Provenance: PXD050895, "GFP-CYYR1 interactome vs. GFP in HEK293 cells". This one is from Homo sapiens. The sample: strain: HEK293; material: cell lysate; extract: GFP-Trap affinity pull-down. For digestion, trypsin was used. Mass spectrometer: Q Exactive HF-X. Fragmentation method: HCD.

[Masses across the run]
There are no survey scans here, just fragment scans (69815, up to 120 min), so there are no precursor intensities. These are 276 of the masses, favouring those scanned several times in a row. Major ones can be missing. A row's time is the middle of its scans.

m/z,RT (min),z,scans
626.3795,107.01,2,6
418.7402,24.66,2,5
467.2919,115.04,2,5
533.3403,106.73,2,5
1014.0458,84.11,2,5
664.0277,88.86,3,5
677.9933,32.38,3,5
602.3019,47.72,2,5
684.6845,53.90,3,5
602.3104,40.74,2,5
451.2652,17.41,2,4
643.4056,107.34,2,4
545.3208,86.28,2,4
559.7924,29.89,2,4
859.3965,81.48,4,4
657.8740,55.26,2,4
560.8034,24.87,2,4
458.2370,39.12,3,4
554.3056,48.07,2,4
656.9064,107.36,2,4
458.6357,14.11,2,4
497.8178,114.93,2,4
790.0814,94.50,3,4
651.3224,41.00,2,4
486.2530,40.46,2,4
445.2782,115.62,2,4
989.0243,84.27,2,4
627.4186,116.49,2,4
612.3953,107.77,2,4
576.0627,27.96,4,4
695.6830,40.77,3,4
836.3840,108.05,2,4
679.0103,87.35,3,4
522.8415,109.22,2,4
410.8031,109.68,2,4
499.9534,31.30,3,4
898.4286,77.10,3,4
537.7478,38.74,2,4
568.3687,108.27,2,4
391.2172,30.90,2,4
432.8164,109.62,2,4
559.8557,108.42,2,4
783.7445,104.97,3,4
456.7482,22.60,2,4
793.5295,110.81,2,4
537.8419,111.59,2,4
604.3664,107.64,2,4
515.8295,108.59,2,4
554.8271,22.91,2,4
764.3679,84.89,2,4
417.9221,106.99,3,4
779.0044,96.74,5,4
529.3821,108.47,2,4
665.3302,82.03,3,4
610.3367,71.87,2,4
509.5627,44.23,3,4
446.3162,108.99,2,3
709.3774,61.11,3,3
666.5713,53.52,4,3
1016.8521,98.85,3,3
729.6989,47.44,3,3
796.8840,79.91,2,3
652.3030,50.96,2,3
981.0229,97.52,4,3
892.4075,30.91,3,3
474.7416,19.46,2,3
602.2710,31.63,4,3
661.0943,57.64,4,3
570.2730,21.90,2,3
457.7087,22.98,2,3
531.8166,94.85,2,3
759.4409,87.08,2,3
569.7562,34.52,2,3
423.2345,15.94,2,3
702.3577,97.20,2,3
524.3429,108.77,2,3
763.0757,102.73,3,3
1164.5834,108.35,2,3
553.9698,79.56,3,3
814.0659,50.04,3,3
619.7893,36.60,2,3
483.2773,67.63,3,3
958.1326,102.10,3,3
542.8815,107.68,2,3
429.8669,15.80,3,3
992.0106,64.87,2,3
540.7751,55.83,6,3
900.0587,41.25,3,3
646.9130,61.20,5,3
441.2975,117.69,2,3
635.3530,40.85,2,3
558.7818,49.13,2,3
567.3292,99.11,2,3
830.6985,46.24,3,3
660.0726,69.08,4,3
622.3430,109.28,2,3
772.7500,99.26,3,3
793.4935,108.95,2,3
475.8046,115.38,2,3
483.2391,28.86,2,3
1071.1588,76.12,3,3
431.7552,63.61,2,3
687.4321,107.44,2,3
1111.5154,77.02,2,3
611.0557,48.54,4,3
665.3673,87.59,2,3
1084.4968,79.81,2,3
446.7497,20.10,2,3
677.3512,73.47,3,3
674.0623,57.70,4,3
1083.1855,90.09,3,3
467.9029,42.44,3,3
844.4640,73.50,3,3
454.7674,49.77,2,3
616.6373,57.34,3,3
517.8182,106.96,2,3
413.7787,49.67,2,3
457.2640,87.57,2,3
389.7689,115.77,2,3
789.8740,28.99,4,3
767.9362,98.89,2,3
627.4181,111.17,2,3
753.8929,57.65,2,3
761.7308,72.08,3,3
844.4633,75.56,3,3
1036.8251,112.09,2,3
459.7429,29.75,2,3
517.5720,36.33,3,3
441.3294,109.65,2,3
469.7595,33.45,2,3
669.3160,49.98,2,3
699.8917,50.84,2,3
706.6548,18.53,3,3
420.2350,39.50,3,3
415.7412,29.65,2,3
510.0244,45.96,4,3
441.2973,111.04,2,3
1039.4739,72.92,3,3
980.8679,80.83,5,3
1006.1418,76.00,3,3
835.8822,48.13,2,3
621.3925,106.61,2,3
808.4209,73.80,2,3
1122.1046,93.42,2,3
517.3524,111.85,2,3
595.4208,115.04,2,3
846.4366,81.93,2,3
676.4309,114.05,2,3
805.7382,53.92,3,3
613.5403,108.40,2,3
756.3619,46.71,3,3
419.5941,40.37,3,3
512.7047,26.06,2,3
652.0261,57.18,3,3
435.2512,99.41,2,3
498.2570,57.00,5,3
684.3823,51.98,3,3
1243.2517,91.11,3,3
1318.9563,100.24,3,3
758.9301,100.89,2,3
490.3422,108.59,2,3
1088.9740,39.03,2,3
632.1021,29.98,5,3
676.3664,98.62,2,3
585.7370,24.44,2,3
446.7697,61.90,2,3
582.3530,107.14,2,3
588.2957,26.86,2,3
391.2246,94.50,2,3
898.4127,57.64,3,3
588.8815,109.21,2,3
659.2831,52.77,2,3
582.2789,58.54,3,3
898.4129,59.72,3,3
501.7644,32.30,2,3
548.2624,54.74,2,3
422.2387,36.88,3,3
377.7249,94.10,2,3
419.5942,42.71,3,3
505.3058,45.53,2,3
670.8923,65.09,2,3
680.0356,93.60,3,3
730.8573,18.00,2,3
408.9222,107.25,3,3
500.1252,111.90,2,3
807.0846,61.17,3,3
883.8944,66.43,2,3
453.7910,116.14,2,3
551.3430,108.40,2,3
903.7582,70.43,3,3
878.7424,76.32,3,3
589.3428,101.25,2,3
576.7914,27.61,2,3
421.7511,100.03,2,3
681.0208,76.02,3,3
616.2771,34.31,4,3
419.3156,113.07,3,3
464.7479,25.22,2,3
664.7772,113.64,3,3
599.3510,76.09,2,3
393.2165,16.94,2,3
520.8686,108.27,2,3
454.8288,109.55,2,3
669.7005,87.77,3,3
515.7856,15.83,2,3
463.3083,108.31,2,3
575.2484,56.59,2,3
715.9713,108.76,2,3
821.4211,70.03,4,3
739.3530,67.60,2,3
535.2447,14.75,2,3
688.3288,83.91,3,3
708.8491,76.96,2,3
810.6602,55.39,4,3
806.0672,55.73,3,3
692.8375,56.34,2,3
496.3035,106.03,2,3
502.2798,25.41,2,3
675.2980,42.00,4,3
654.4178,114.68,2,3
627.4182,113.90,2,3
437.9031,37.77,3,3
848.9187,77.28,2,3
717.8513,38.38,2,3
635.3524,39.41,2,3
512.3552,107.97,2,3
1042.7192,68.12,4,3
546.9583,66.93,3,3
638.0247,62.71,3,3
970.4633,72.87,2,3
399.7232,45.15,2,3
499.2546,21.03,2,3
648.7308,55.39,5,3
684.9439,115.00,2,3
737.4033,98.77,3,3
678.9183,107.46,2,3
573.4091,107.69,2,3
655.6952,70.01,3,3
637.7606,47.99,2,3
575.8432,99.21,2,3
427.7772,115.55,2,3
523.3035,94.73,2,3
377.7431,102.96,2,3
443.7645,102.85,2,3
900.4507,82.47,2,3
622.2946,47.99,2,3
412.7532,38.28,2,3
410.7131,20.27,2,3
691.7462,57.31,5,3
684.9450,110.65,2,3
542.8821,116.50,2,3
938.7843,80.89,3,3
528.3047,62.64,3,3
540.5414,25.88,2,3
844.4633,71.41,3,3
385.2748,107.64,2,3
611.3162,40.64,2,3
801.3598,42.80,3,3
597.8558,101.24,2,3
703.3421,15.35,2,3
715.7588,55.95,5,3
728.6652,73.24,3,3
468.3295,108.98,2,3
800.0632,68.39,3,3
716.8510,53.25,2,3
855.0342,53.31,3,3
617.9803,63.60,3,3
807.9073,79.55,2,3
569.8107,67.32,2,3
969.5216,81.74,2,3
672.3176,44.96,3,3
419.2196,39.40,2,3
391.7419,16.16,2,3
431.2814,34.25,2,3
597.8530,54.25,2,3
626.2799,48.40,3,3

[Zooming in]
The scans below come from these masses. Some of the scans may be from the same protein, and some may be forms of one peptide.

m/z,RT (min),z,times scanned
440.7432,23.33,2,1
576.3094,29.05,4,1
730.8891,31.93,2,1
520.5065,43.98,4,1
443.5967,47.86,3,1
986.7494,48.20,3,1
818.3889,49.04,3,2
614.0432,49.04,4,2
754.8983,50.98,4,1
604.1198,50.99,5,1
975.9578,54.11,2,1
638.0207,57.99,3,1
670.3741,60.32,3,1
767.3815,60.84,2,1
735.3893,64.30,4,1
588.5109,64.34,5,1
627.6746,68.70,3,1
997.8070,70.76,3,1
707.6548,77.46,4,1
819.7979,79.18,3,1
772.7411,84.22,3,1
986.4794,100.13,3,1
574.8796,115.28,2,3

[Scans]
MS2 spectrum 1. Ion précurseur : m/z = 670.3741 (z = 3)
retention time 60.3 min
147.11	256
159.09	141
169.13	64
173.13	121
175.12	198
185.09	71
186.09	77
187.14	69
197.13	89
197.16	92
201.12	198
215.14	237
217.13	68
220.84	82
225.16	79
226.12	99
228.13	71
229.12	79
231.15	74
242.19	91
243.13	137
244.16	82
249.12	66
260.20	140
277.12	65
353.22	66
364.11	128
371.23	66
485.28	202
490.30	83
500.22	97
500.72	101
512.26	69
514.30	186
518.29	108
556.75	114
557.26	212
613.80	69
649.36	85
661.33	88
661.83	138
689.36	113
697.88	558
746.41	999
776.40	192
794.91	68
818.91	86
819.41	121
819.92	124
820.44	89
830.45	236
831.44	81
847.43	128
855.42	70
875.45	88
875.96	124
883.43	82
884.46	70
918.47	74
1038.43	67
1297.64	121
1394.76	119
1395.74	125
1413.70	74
Best hit: KIEFPPPNEEARLDILK
ID confidence: firm, 99%
Competing matches: n/a
Protein: 26S proteasome regulatory subunit 8 (PSMC5, P62195)
Peak labels:
ion	m/z
y1	147.11
y3^2	187.14
b2-NH3	225.16
b2	242.19
y2	260.20
b3	371.23
a4	490.30
b4	518.29
y11^2	649.36
y12-NH3^2	689.36
y12^2	697.88
y13^2	746.41
b14^2	818.91
b14^2 isotope	819.41
b15^2	875.45
y15-NH3^2	875.96
y15^2	884.46
y12	1394.76

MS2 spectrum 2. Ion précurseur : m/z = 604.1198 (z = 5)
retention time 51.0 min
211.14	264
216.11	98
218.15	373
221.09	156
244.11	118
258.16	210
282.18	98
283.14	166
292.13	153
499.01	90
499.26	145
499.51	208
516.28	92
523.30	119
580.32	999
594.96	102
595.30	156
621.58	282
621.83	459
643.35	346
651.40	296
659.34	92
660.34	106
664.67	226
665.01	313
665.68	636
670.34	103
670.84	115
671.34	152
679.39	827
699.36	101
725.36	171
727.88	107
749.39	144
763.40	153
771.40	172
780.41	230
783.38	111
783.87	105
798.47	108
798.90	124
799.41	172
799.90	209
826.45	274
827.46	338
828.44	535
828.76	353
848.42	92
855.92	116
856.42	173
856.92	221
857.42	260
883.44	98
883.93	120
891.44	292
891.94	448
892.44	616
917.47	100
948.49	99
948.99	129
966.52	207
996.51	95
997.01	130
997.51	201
Best hit: GYISIPVIHEQNVTRPAAQPSFHQAQK
ID confidence: tentative, 60%
Competing matches: n/a
Protein: BAG family molecular chaperone regulator 3 (BAG3, O95817), if the peptide is right
Peak labels:
ion	m/z
b2	221.09
b5-H2O	516.28
y19^3	725.36
y22^3	828.44

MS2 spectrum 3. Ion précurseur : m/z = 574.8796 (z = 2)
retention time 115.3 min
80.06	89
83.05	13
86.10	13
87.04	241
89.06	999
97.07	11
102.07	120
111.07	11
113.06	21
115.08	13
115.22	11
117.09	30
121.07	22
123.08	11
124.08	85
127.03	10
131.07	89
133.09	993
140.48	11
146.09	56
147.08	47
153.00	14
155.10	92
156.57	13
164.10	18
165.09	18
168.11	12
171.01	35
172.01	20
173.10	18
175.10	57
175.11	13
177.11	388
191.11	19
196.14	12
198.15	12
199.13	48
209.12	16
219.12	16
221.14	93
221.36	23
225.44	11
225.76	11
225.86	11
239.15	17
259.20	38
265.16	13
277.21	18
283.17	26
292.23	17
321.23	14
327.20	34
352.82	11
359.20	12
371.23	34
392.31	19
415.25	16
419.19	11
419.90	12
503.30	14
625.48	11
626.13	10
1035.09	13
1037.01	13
Best hit: not identified

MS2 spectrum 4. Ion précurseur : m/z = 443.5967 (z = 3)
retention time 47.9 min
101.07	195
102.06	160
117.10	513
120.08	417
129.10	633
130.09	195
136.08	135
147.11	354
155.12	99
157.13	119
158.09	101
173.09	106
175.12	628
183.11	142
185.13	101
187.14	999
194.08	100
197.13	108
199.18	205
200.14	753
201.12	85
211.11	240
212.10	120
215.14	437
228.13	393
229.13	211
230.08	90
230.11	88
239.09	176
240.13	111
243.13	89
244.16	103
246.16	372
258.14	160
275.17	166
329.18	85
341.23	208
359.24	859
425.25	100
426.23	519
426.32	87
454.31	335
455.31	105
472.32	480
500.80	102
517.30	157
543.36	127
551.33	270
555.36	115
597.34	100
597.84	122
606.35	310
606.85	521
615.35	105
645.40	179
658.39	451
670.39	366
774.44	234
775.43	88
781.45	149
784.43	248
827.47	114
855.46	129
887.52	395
Best hit: VQTILEKLEQK
ID confidence: firm, 99%
Competing matches: n/a
Protein: BAG family molecular chaperone regulator 3 (BAG3, O95817)
Peak labels:
ion	m/z
imm. Q	101.07
imm. E	102.06
y1-H2O	129.10
y1-NH3	130.09
y1	147.11
a2	200.14
b2-NH3	211.11
b2	228.13
y2-NH3	258.14
y2	275.17
b3	329.18
y8^2	500.80
y4	517.30
y9^2	551.33
b5	555.36
y10-H2O^2	606.35
y10-NH3^2	606.85
y10^2	615.35
y5	645.40
y6	774.44
y7	887.52
Probably co-isolated: RIALTDNALIAR (3+), giving y1 175.12, y2 246.16, b3 341.23, y3 359.24, b4 454.31, y4 472.32, b6 670.39, b7 784.43, b8 855.46

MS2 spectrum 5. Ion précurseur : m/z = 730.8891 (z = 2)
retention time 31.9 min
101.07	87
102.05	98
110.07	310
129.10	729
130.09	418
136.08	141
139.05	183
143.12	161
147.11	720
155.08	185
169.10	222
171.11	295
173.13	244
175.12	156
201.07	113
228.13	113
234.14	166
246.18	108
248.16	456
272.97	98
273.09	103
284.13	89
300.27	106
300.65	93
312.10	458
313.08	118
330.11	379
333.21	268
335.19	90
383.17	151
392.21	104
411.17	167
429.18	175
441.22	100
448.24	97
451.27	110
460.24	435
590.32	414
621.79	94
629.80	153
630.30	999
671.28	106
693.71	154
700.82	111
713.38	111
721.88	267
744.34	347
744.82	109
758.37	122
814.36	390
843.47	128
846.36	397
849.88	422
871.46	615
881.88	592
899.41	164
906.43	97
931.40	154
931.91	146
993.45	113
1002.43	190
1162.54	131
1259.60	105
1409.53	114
Best hit: (ac)-SRQTATALPTGTSK
ID confidence: good, 90%
Competing matches: n/a
Protein: E3 ubiquitin-protein ligase SIAH1 (SIAH1, Q8IUQ4)
Peak labels:
ion	m/z
imm. Q	101.07
a1	102.05
y1-H2O	129.10
y1-NH3	130.09
y1	147.11
y2	234.14
y3	335.19
y4	392.21
y6	590.32
precursor-H2O^2	721.88
b7	758.37
a8	843.47
b8	871.46

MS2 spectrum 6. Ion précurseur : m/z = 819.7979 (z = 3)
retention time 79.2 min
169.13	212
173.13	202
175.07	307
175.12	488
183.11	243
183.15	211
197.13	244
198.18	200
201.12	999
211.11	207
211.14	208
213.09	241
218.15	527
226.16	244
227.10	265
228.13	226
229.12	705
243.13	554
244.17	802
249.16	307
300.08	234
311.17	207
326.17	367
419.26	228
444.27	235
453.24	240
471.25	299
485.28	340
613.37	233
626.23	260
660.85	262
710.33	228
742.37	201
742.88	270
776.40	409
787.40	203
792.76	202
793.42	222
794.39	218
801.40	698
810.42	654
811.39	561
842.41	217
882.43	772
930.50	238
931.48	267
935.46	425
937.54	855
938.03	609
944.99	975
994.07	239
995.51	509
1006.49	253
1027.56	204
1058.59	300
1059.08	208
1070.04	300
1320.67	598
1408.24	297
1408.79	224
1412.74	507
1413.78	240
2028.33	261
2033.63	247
Best hit: EVIELPVKHPELFEALGIAQPK
ID confidence: good, 90%
Competing matches: n/a
Protein: 26S proteasome regulatory subunit 8 (PSMC5, P62195)
Peak labels:
ion	m/z
a2	201.12
b2-H2O	211.11
y2-H2O	226.16
b2	229.12
y2	244.17
b4-H2O	453.24
b4	471.25
y6	613.37
y17^2	937.54
y18^2	994.07
y19^2	1058.59

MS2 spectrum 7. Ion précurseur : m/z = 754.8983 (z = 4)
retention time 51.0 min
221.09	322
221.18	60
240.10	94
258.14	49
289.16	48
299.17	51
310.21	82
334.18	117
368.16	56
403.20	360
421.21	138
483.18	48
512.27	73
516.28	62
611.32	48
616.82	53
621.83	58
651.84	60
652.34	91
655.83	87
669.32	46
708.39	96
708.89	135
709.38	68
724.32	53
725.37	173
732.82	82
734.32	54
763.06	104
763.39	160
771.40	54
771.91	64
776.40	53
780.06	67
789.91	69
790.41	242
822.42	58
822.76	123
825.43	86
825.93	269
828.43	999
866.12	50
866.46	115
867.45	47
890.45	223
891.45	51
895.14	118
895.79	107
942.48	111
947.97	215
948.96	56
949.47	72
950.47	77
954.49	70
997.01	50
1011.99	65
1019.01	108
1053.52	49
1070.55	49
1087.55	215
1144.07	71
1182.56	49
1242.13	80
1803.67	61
Best hit: GYISIPVIHEQNVTRPAAQPSFHQAQK
ID confidence: firm, 99%
Competing matches: n/a
Protein: BAG family molecular chaperone regulator 3 (BAG3, O95817)
Peak labels:
ion	m/z
b2	221.09
y2-NH3	258.14
internal IPV	310.21
b3	334.18
b4-H2O	403.20
b4	421.21
b5-H2O	516.28
y5	611.32
y19^3	725.37
y20^3	763.06
y20^3 isotope	763.39
b14^2	776.40
y22^3	828.43
y23^3	866.12
y23^3 isotope	866.46
y16^2	890.45
y24^3	895.14
y8	942.48
y17^2	954.49
y18^2	1019.01
y9-NH3	1053.52
y9	1070.55
y19^2	1087.55
y20^2	1144.07
y22^2	1242.13

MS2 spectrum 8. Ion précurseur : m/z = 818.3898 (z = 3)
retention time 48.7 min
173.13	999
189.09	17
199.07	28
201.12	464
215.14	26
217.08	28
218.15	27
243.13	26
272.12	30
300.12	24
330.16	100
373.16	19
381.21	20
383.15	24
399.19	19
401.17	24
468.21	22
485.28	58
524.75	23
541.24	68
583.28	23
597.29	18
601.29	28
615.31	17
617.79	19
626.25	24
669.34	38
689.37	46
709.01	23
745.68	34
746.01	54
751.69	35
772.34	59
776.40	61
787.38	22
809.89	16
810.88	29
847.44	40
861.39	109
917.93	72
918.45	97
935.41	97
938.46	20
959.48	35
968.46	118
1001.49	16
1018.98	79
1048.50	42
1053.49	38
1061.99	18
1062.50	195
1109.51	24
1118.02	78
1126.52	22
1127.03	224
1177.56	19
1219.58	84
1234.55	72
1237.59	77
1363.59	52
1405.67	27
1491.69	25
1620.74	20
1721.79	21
Best hit: SLESTTLTEKEGEIYCKGCYAK
ID confidence: firm, 99%
Competing matches: n/a
Protein: Cysteine and glycine-rich protein 2 (CSRP2, Q16527)
Peak labels:
ion	m/z
a2	173.13
internal ST	189.09
internal ES-H2O	199.07
b2	201.12
internal TL	215.14
internal ES	217.08
y2	218.15
internal LE	243.13
b3	330.16
y3	381.21
b4-H2O	399.19
y8^2	468.21
y9^2	524.75
y5	541.24
b6-H2O	601.29
y11^2	617.79
y6	669.34
y20^3	751.69
y7	772.34
y14^2	810.88
y15^2	861.39
y16^2	917.93
y8	935.41
y17^2	968.46
y18^2	1018.98
y9	1048.50
y19-H2O^2	1053.49
y19^2	1062.50
b20-H2O^2	1109.51
y20-H2O^2	1118.02
y20^2	1127.03
y10	1177.56
b11	1219.58
y11	1234.55
y12	1363.59
b13	1405.67
y13	1491.69
y14	1620.74
y15	1721.79

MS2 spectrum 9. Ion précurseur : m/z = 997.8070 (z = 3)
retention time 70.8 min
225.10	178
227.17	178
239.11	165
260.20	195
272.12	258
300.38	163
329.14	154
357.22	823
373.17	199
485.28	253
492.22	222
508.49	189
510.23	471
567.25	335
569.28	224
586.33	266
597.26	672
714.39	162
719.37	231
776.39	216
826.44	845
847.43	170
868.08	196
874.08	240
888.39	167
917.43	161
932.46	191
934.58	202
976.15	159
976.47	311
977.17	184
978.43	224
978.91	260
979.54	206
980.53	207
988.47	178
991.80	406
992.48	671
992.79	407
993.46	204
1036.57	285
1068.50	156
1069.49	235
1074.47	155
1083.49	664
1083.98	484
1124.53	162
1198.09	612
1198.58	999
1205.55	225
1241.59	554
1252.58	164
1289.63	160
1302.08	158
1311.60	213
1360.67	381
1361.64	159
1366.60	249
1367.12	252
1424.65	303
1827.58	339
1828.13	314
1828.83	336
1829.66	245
Best hit: (ac)-SAATHSPMMQVASGNGDRDPLPPGWEIK
ID confidence: good, 90%
Competing matches: n/a
Protein: BAG family molecular chaperone regulator 3 (BAG3, O95817)
Peak labels:
ion	m/z
y2	260.20
b3	272.12
b4	373.17
b5-H2O	492.22
b5	510.23
internal PPGWE	567.25
b6	597.26
y7	826.44
b19^2	978.43
precursor-H2O^3	991.80
y9	1036.57
b21-H2O^2	1074.47
b21^2	1083.49
y22^2	1198.09
y23^2	1241.59
b25^2	1302.08
y25^2	1360.67
b26^2	1366.60

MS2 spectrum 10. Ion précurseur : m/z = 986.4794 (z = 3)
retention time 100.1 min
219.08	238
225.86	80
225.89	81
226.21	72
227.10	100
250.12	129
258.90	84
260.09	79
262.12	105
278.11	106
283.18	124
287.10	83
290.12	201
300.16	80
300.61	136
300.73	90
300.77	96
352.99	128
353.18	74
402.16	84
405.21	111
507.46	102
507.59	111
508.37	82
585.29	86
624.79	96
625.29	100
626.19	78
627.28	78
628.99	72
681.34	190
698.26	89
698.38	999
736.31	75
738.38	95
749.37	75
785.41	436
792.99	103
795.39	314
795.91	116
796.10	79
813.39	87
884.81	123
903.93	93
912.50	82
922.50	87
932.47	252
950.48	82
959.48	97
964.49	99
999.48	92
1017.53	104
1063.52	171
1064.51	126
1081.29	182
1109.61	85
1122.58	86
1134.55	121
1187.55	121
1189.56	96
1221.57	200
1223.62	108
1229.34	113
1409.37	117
Best hit: M(ox)AAIGTDKELSDLLDFSAMFSPPVNSGK
ID confidence: good, 90%
Competing matches: n/a
Protein: Transcription factor 12 (TCF12, Q99081)
Peak labels:
ion	m/z
b2	219.08
a3	262.12
b3	290.12
y4	405.21
b12^2	624.79
b12^2 isotope	625.29
b13^2	681.34
y7	698.38
y8	785.41
b15^2	795.39
b17-NH3^2	903.93
y10	1063.52
y11	1134.55

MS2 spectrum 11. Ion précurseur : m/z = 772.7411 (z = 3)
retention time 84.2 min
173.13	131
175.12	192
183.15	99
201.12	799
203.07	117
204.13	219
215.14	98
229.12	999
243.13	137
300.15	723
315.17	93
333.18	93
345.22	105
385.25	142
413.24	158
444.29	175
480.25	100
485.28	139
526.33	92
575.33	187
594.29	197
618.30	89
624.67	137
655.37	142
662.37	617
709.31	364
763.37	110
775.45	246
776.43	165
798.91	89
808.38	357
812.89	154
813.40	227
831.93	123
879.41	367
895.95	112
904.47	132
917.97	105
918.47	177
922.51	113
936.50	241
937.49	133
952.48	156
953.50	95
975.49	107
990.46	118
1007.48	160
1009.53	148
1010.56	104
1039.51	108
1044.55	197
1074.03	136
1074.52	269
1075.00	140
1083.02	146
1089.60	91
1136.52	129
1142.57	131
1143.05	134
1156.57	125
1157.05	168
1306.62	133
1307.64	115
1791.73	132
Best hit: VEAILEKVQGLEQAVDNFEGK
ID confidence: firm, 99%
Competing matches: n/a
Protein: BAG family molecular chaperone regulator 3 (BAG3, O95817)
Peak labels:
ion	m/z
a2	201.12
y2	204.13
internal LE-CO	215.14
b2	229.12
internal LE	243.13
b3	300.15
y3-H2O	315.17
y3	333.18
a4	385.25
b4	413.24
y4	480.25
b5	526.33
y5	594.29
b6	655.37
y6	709.31
y7	808.38
y8	879.41
y16^2	895.95
y17^2	952.48
y9-NH3	990.46
y9	1007.48
y19^2	1044.55
y10	1136.52
y12	1306.62

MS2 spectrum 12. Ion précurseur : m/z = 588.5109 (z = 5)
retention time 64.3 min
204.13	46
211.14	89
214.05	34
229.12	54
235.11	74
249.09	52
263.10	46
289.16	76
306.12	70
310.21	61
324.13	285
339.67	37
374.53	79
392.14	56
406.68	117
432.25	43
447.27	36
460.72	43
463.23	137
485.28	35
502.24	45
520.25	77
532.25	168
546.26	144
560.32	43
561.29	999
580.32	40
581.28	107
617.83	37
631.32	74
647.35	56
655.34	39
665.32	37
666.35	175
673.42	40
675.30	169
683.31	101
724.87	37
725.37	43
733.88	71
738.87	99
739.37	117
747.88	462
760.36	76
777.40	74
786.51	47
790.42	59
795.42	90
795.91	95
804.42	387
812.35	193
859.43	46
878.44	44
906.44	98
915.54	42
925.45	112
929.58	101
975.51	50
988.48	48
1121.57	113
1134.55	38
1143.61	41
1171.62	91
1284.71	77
Best hit: EGHPVYPQLRPGYIPIPVLHEGAENR
ID confidence: firm, 98%
Competing matches: n/a
Protein: BAG family molecular chaperone regulator 3 (BAG3, O95817)
Peak labels:
ion	m/z
internal IP	211.14
y2	289.16
b3-H2O	306.12
internal IPV	310.21
b3	324.13
y10^3	374.53
y7^2	406.68
internal PVLH	447.27
y8^2	463.23
b5-H2O	502.24
b5	520.25
y5	546.26
y10^2	561.29
y11^2	617.83
y6	675.30
b6	683.31
b13-H2O^2	738.87
b13-H2O^2 isotope	739.37
b13^2	747.88
b14^2	804.42
y8	925.45
y10	1121.57

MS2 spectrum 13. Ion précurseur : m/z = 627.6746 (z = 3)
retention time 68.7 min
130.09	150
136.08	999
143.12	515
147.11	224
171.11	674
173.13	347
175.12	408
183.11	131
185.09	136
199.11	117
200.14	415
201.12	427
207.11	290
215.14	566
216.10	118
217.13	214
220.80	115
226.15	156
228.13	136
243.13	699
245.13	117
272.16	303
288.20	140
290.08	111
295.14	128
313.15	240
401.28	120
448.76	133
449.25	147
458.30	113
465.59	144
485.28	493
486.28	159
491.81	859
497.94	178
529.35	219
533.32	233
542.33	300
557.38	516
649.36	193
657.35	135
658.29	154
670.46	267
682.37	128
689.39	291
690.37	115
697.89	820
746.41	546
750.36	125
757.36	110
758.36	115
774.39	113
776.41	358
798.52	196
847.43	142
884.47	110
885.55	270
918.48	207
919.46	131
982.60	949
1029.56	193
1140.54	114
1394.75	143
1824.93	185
Relative to scan 1, this peptide measures about 128.10 Da lighter. The peaks in common include that scan's y1, y11^2, y12, y12^2, y13^2 and y15^2. Moved by the same mass: that scan's b3 to 243.13 (b2 here).
Best hit: IEFPPPNEEARLDILK
ID confidence: good, 90%
Competing matches: n/a
Protein: 26S proteasome regulatory subunit 8 (PSMC5, P62195)
Peak labels:
ion	m/z
y1-NH3	130.09
y1	147.11
a2	215.14
b2	243.13
y13^3	497.94
y11^2	649.36
y12^2	697.89
y13^2	746.41
y15^2	884.47
y12	1394.75

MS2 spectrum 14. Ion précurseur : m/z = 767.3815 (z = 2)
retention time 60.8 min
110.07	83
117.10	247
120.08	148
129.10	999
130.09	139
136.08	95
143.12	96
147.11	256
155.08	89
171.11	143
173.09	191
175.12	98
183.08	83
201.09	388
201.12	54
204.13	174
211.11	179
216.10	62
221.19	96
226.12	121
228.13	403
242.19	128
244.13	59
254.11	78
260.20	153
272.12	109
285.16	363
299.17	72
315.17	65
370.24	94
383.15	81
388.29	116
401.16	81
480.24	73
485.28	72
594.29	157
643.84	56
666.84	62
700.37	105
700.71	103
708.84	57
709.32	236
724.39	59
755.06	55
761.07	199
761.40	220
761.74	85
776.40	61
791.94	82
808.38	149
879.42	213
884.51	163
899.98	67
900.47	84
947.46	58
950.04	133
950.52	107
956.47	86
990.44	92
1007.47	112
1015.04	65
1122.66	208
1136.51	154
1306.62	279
Against scan 11, the neutral mass is about 782.45 Da lighter. Recurring here: that scan's y4, y5, y6, y7, y8, y9, y10 and y12.
Best hit: VQGLEQAVDNFEGK
ID confidence: firm, 99%
Competing matches: n/a
Protein: BAG family molecular chaperone regulator 3 (BAG3, O95817)
Peak labels:
ion	m/z
imm. F	120.08
y1-H2O	129.10
y1-NH3	130.09
y1	147.11
y2	204.13
b2-NH3	211.11
b2	228.13
b3	285.16
internal QGL	299.17
y3-H2O	315.17
y4	480.24
y5	594.29
y13-H2O^2	708.84
y6	709.32
y7	808.38
y8	879.42
y9-NH3	990.44
y9	1007.47
y10	1136.51
y12	1306.62

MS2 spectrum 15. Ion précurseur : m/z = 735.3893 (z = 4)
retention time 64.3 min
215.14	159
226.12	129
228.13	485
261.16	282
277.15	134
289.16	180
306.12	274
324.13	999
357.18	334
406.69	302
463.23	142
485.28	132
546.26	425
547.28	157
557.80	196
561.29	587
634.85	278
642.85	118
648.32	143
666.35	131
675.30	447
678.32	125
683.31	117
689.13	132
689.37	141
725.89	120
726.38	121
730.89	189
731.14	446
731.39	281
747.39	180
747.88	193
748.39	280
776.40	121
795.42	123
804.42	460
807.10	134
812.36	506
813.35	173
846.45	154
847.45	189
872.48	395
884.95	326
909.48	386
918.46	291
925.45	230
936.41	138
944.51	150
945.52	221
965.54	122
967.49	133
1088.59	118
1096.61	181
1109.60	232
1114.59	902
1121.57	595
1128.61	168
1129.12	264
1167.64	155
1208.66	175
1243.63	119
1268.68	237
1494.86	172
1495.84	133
Same neutral mass as scan 12, in a different charge state and at about the same time. Shared peaks include scan 12's y2, y5, y6, y7^2, y8, y8^2, y10 and y10^2.
Best hit: EGHPVYPQLRPGYIPIPVLHEGAENR
ID confidence: good, 90%
Competing matches: n/a
Protein: BAG family molecular chaperone regulator 3 (BAG3, O95817)
Peak labels:
ion	m/z
internal PQ	226.12
internal YI	277.15
y2	289.16
b3-H2O	306.12
b3	324.13
y7^2	406.69
y8^2	463.23
y5	546.26
y10^2	561.29
b12^2	666.35
y6	675.30
b6	683.31
precursor-H2O^4	730.89
precursor-NH3^4	731.14
precursor-NH3^4 isotope	731.39
b13^2	747.88
b13^2 isotope	748.39
b14-H2O^2	795.42
b14^2	804.42
y21^3	807.10
y7	812.36
y23^3	872.48
b16^2	909.48
y8	925.45
y10	1121.57
y20^2	1128.61

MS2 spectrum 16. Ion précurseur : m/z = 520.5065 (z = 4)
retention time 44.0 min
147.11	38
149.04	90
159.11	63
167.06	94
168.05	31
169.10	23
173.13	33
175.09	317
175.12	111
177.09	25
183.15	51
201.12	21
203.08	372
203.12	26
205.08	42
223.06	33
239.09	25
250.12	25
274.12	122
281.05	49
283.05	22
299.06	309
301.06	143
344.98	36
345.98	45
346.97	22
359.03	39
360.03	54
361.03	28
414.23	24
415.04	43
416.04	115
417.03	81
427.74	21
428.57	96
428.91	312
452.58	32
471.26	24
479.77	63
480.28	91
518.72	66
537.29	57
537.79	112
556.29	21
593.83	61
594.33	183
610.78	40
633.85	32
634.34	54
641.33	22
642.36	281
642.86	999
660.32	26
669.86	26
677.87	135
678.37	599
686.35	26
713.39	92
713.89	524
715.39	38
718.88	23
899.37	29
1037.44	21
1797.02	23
Best hit: KNLDSTTVAIHDEEIYCK
ID confidence: good, 90%
Competing matches: n/a
Protein: Cysteine and glycine-rich protein 2 (CSRP2, Q16527)
Peak labels:
ion	m/z
y1	147.11
y2	250.12
b4	471.26
y8^2	518.72
y10^2	610.78
b6-H2O	641.33
y11^2	660.32

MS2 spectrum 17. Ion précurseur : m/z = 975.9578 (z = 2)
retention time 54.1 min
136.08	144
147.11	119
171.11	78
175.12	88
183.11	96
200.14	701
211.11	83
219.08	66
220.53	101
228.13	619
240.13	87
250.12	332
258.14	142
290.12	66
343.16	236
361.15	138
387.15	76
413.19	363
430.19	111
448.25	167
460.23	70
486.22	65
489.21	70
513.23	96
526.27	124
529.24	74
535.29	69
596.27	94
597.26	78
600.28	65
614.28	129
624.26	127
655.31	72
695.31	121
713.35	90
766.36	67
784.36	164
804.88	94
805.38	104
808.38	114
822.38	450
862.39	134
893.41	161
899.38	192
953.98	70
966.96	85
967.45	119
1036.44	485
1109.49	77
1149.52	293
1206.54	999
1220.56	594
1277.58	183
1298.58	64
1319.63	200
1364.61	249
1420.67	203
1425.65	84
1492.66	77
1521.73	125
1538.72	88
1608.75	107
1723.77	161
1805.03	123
Relative to scan 16, this peptide measures about 128.10 Da lighter. Recurring here: scan 16's y1 and y2. Shifted by that mass: that scan's b4 to 343.16 (b3 here).
Best hit: NLDSTTVAIHDEEIYCK
ID confidence: firm, 99%
Competing matches: n/a
Protein: Cysteine and glycine-rich protein 2 (CSRP2, Q16527)
Peak labels:
ion	m/z
imm. Y	136.08
y1	147.11
internal VA	171.11
a2	200.14
b2-NH3	211.11
b2	228.13
y2	250.12
b3	343.16
y3	413.19
b4	430.19
b5-H2O	513.23
y4	526.27
b6-H2O	614.28
y5	655.31
b7-H2O	713.35
y6	784.36
y14^2	804.88
y14^2 isotope	805.38
y15^2	862.39
y7	899.38
precursor-H2O^2	966.96
precursor-NH3^2	967.45
y8	1036.44
y9	1149.52
y10	1220.56
y11	1319.63
y12	1420.67
b13	1425.65
y13	1521.73
b14	1538.72
y14	1608.75
y15	1723.77

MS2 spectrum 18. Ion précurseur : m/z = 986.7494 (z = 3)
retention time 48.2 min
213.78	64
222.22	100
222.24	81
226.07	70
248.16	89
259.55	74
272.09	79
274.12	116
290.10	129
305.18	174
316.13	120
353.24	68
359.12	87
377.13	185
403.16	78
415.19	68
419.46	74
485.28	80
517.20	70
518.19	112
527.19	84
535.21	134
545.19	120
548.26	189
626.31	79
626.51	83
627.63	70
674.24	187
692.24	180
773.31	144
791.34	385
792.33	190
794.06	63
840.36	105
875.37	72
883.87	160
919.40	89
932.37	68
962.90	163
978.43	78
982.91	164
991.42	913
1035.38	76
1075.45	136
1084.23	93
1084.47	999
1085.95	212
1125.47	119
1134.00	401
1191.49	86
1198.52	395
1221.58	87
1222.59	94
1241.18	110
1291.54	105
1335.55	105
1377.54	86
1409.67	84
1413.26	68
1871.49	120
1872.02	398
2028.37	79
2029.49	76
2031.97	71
Best hit: SSDSWEVWGSASTNRNSNSDGGEGGEGTK
ID confidence: good, 90%
Competing matches: n/a
Protein: ADP-ribosylation factor GTPase-activating protein 1 (ARFGAP1, Q8N6T3)
Peak labels:
ion	m/z
y2	248.16
b3-H2O	272.09
internal SW	274.12
b3	290.10
y3	305.18
internal WE	316.13
b4-H2O	359.12
b4	377.13
internal SWE	403.16
internal WEV	415.19
b5-H2O	545.19
y6	548.26
b6-H2O	674.24
b6	692.24
b7-H2O	773.31
y9	791.34
y17^2	840.36
y18-NH3^2	875.37
y18^2	883.87
y19^2	919.40
y20^2	962.90
y21-NH3^2	982.91
y21^2	991.42
b20-H2O^2	1075.45
b20^2	1084.47
y23-NH3^2	1125.47
y23^2	1134.00
y24^2	1198.52
y25^2	1291.54

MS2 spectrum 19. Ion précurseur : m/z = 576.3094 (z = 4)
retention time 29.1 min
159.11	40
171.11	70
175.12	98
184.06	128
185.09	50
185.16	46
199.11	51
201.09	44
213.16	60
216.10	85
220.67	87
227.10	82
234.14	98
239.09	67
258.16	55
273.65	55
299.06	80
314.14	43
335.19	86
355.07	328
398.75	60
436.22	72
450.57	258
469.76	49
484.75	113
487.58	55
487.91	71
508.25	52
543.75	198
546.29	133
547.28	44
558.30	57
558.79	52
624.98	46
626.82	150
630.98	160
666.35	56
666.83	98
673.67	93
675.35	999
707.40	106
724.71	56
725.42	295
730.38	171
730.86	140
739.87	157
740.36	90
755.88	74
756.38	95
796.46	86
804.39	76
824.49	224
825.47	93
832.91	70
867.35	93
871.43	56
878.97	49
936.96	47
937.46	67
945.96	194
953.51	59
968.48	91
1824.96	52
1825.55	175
Best hit: LGIKPESVQ(deam)PHRPTTNPNTSK
ID confidence: firm, 98%
Competing matches: n/a
Protein: Cysteine and glycine-rich protein 2 (CSRP2, Q16527)
Peak labels:
ion	m/z
b2	171.11
internal PT	199.11
internal TN	216.10
internal PE	227.10
y2	234.14
y5^2	273.65
internal PES	314.14
y3	335.19
y12^3	450.57
y5	546.29
y10^2	558.30
y11^2	626.82
y17^3	630.98
y12-H2O^2	666.35
y12-NH3^2	666.83
y18^3	673.67
y12^2	675.35
b7-H2O	707.40
b7	725.42
y20^3	730.38
y13-H2O^2	730.86
y13^2	739.87
b8	824.49
y15^2	832.91
b16^2	878.97
y17-H2O^2	936.96
y17-NH3^2	937.46
y17^2	945.96

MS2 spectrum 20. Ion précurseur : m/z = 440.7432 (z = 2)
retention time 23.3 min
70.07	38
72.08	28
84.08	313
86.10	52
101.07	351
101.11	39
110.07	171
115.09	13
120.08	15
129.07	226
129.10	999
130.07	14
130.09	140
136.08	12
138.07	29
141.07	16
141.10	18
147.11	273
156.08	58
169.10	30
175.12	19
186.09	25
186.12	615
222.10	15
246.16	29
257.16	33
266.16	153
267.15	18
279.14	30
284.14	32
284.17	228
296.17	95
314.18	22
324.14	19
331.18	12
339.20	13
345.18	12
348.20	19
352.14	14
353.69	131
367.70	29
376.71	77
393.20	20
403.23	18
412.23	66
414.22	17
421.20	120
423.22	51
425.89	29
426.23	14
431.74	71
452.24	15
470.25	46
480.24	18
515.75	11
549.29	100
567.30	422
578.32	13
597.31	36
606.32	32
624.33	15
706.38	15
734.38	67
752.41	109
Best hit: GAGKPWHK
ID confidence: firm, 99%
Competing matches: n/a
Protein: Cysteine and glycine-rich protein 2 (CSRP2, Q16527)
Peak labels:
ion	m/z
imm. P	70.07
imm. K-NH3	84.08
a2	101.07
imm. K	101.11
imm. H	110.07
b2	129.07
y1-H2O	129.10
y1-NH3	130.09
y1	147.11
b3	186.09
internal GK	186.12
internal AGK	257.16
y2-H2O	266.16
y2-NH3	267.15
internal PW	284.14
y2	284.17
b4-H2O	296.17
b4	314.18
internal WH	324.14
y5^2	348.20
y6^2	376.71
y7^2	412.23
internal PWH	421.20
precursor-H2O^2	431.74
y3-H2O	452.24
y3	470.25
y4-H2O	549.29
y4	567.30
b6	597.31
a7	706.38
b7	734.38
y6	752.41

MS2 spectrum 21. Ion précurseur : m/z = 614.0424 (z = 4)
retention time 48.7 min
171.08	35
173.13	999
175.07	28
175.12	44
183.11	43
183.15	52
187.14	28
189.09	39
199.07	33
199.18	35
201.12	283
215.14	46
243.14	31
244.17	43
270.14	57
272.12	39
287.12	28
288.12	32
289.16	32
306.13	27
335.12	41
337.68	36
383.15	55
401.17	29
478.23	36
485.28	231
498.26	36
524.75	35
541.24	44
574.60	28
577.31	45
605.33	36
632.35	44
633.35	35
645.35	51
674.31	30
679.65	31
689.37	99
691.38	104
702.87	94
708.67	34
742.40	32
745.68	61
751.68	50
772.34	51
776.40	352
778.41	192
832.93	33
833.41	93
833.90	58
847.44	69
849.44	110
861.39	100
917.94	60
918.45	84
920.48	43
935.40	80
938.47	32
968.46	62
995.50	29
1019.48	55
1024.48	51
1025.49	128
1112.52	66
The same neutral mass as scan 8, at another charge and at about the same time. Recurring here: scan 8's y5, y7, y8, y9^2, y15^2, y16^2, y17^2 and y20^3.
Best hit: SLESTTLTEKEGEIYCKGCYAK
ID confidence: firm, 99%
Competing matches: n/a
Protein: Cysteine and glycine-rich protein 2 (CSRP2, Q16527)
Peak labels:
ion	m/z
a2	173.13
b2-H2O	183.11
b2	201.12
y9^2	524.75
y5	541.24
y15^3	574.60
y18^3	679.65
y19^3	708.67
y20^3	751.68
y7	772.34
b8	833.41
y15^2	861.39
y16^2	917.94
y8	935.40
y17^2	968.46

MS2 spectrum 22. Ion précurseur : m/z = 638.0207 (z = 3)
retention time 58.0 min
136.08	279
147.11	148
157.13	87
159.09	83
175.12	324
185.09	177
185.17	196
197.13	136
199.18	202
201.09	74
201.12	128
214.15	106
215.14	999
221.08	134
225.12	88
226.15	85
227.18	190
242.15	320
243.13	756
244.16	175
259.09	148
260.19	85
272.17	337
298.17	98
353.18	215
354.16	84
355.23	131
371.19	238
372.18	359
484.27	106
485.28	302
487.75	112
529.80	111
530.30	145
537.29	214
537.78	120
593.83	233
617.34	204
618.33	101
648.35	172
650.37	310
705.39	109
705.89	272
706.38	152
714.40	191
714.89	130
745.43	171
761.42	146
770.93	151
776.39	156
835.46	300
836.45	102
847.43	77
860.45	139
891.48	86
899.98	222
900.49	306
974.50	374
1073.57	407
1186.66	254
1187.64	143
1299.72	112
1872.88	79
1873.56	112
Best hit: IEELQLIVNDKSQNLR
ID confidence: firm, 99%
Competing matches: n/a
Protein: 26S proteasome regulatory subunit 8 (PSMC5, P62195)
Peak labels:
ion	m/z
y1	175.12
internal LI-CO	199.18
internal LQ-CO	214.15
a2	215.14
b2-H2O	225.12
internal LI	227.18
internal LQ	242.15
b2	243.13
internal EE	259.09
internal ELQ-H2O	353.18
b3-H2O	354.16
internal LQL	355.23
internal ELQ	371.19
b3	372.18
internal ELQL	484.27
y8^2	487.75
y4	530.30
y9^2	537.29
y10^2	593.83
y5	617.34
y11^2	650.37
y12-H2O^2	705.39
y12-NH3^2	705.89
y12^2	714.40
y6	745.43
y13^2	770.93
y14^2	835.46
y7	860.45
y15-NH3^2	891.48
y15^2	899.98
y15^2 isotope	900.49
y8	974.50
y9	1073.57
y10	1186.66
y11	1299.72

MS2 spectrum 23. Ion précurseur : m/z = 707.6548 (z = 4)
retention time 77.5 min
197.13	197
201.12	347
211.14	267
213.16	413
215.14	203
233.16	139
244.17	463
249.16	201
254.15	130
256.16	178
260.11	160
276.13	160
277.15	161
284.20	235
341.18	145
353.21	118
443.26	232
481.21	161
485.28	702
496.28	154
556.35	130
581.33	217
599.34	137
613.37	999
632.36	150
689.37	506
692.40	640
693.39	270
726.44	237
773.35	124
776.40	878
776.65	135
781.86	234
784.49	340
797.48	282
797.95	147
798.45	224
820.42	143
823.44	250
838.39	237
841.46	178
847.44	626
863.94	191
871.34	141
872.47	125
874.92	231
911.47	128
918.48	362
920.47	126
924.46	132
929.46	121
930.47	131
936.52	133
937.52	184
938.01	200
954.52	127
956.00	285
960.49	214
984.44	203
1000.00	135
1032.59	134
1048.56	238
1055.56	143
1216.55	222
Relative to scan 6, this peptide measures about 370.22 Da heavier. The peaks in common include scan 6's y2, y6 and y17^2. Shifted by that mass: scan 6's b2 to 599.34 (b5 here), b4 to 841.46 (b7 here).
Best hit: EIKEVIELPVKHPELFEALGIAQPK
ID confidence: good, 90%
Competing matches: n/a
Protein: 26S proteasome regulatory subunit 8 (PSMC5, P62195)
Peak labels:
ion	m/z
a2	215.14
y2	244.17
internal LGI	284.20
b3-H2O	353.21
y4	443.26
y5	556.35
b5-H2O	581.33
b5	599.34
y6	613.37
y7	726.44
y8	797.48
b7-H2O	823.44
b7	841.46
b8-H2O	936.52
y17^2	937.52
b8	954.52
y10-H2O	1055.56

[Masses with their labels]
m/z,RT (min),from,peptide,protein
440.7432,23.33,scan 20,GAGKPWHK,CSRP2
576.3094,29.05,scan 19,LGIKPESVQ(deam)PHRPTTNPNTSK,CSRP2
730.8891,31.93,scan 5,(ac)-SRQTATALPTGTSK,SIAH1
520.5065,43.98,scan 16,KNLDSTTVAIHDEEIYCK,CSRP2
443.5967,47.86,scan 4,VQTILEKLEQK,BAG3
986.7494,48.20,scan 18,SSDSWEVWGSASTNRNSNSDGGEGGEGTK,ARFGAP1
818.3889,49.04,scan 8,SLESTTLTEKEGEIYCKGCYAK,CSRP2
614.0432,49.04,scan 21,SLESTTLTEKEGEIYCKGCYAK,CSRP2
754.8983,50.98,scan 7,GYISIPVIHEQNVTRPAAQPSFHQAQK,BAG3
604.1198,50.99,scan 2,GYISIPVIHEQNVTRPAAQPSFHQAQK (uncertain),"BAG3, if the peptide is right"
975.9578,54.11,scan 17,NLDSTTVAIHDEEIYCK,CSRP2
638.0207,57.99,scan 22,IEELQLIVNDKSQNLR,PSMC5
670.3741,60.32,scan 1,KIEFPPPNEEARLDILK,PSMC5
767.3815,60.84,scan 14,VQGLEQAVDNFEGK,BAG3
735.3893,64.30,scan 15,EGHPVYPQLRPGYIPIPVLHEGAENR,BAG3
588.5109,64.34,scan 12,EGHPVYPQLRPGYIPIPVLHEGAENR,BAG3
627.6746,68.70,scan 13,IEFPPPNEEARLDILK,PSMC5
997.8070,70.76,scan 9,(ac)-SAATHSPMMQVASGNGDRDPLPPGWEIK,BAG3
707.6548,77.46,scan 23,EIKEVIELPVKHPELFEALGIAQPK,PSMC5
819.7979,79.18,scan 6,EVIELPVKHPELFEALGIAQPK,PSMC5
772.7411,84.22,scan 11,VEAILEKVQGLEQAVDNFEGK,BAG3
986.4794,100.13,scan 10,M(ox)AAIGTDKELSDLLDFSAMFSPPVNSGK,TCF12
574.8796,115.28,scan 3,unknown,-

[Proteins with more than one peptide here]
- Scans 1, 6, 13, 22 and 23: 5 peptides of 26S proteasome regulatory subunit 8 (PSMC5, P62195). These scans cover residues 28-43, 160-184 and 314-330 of its 406 residues.
- Scans 4, 7, 9, 11, 12, 14 and 15: 6 peptides of BAG family molecular chaperone regulator 3 (BAG3, O95817). These scans cover residues 2-29, 81-106, 204-230, 425-445 and 487-497 of its 575 residues. Scan 2 may belong here too.
- Scans 8, 16, 17, 19, 20 and 21: 5 peptides of Cysteine and glycine-rich protein 2 (CSRP2, Q16527). These scans cover residues 42-59, 88-108, 134-141 and 152-173 of its 193 residues.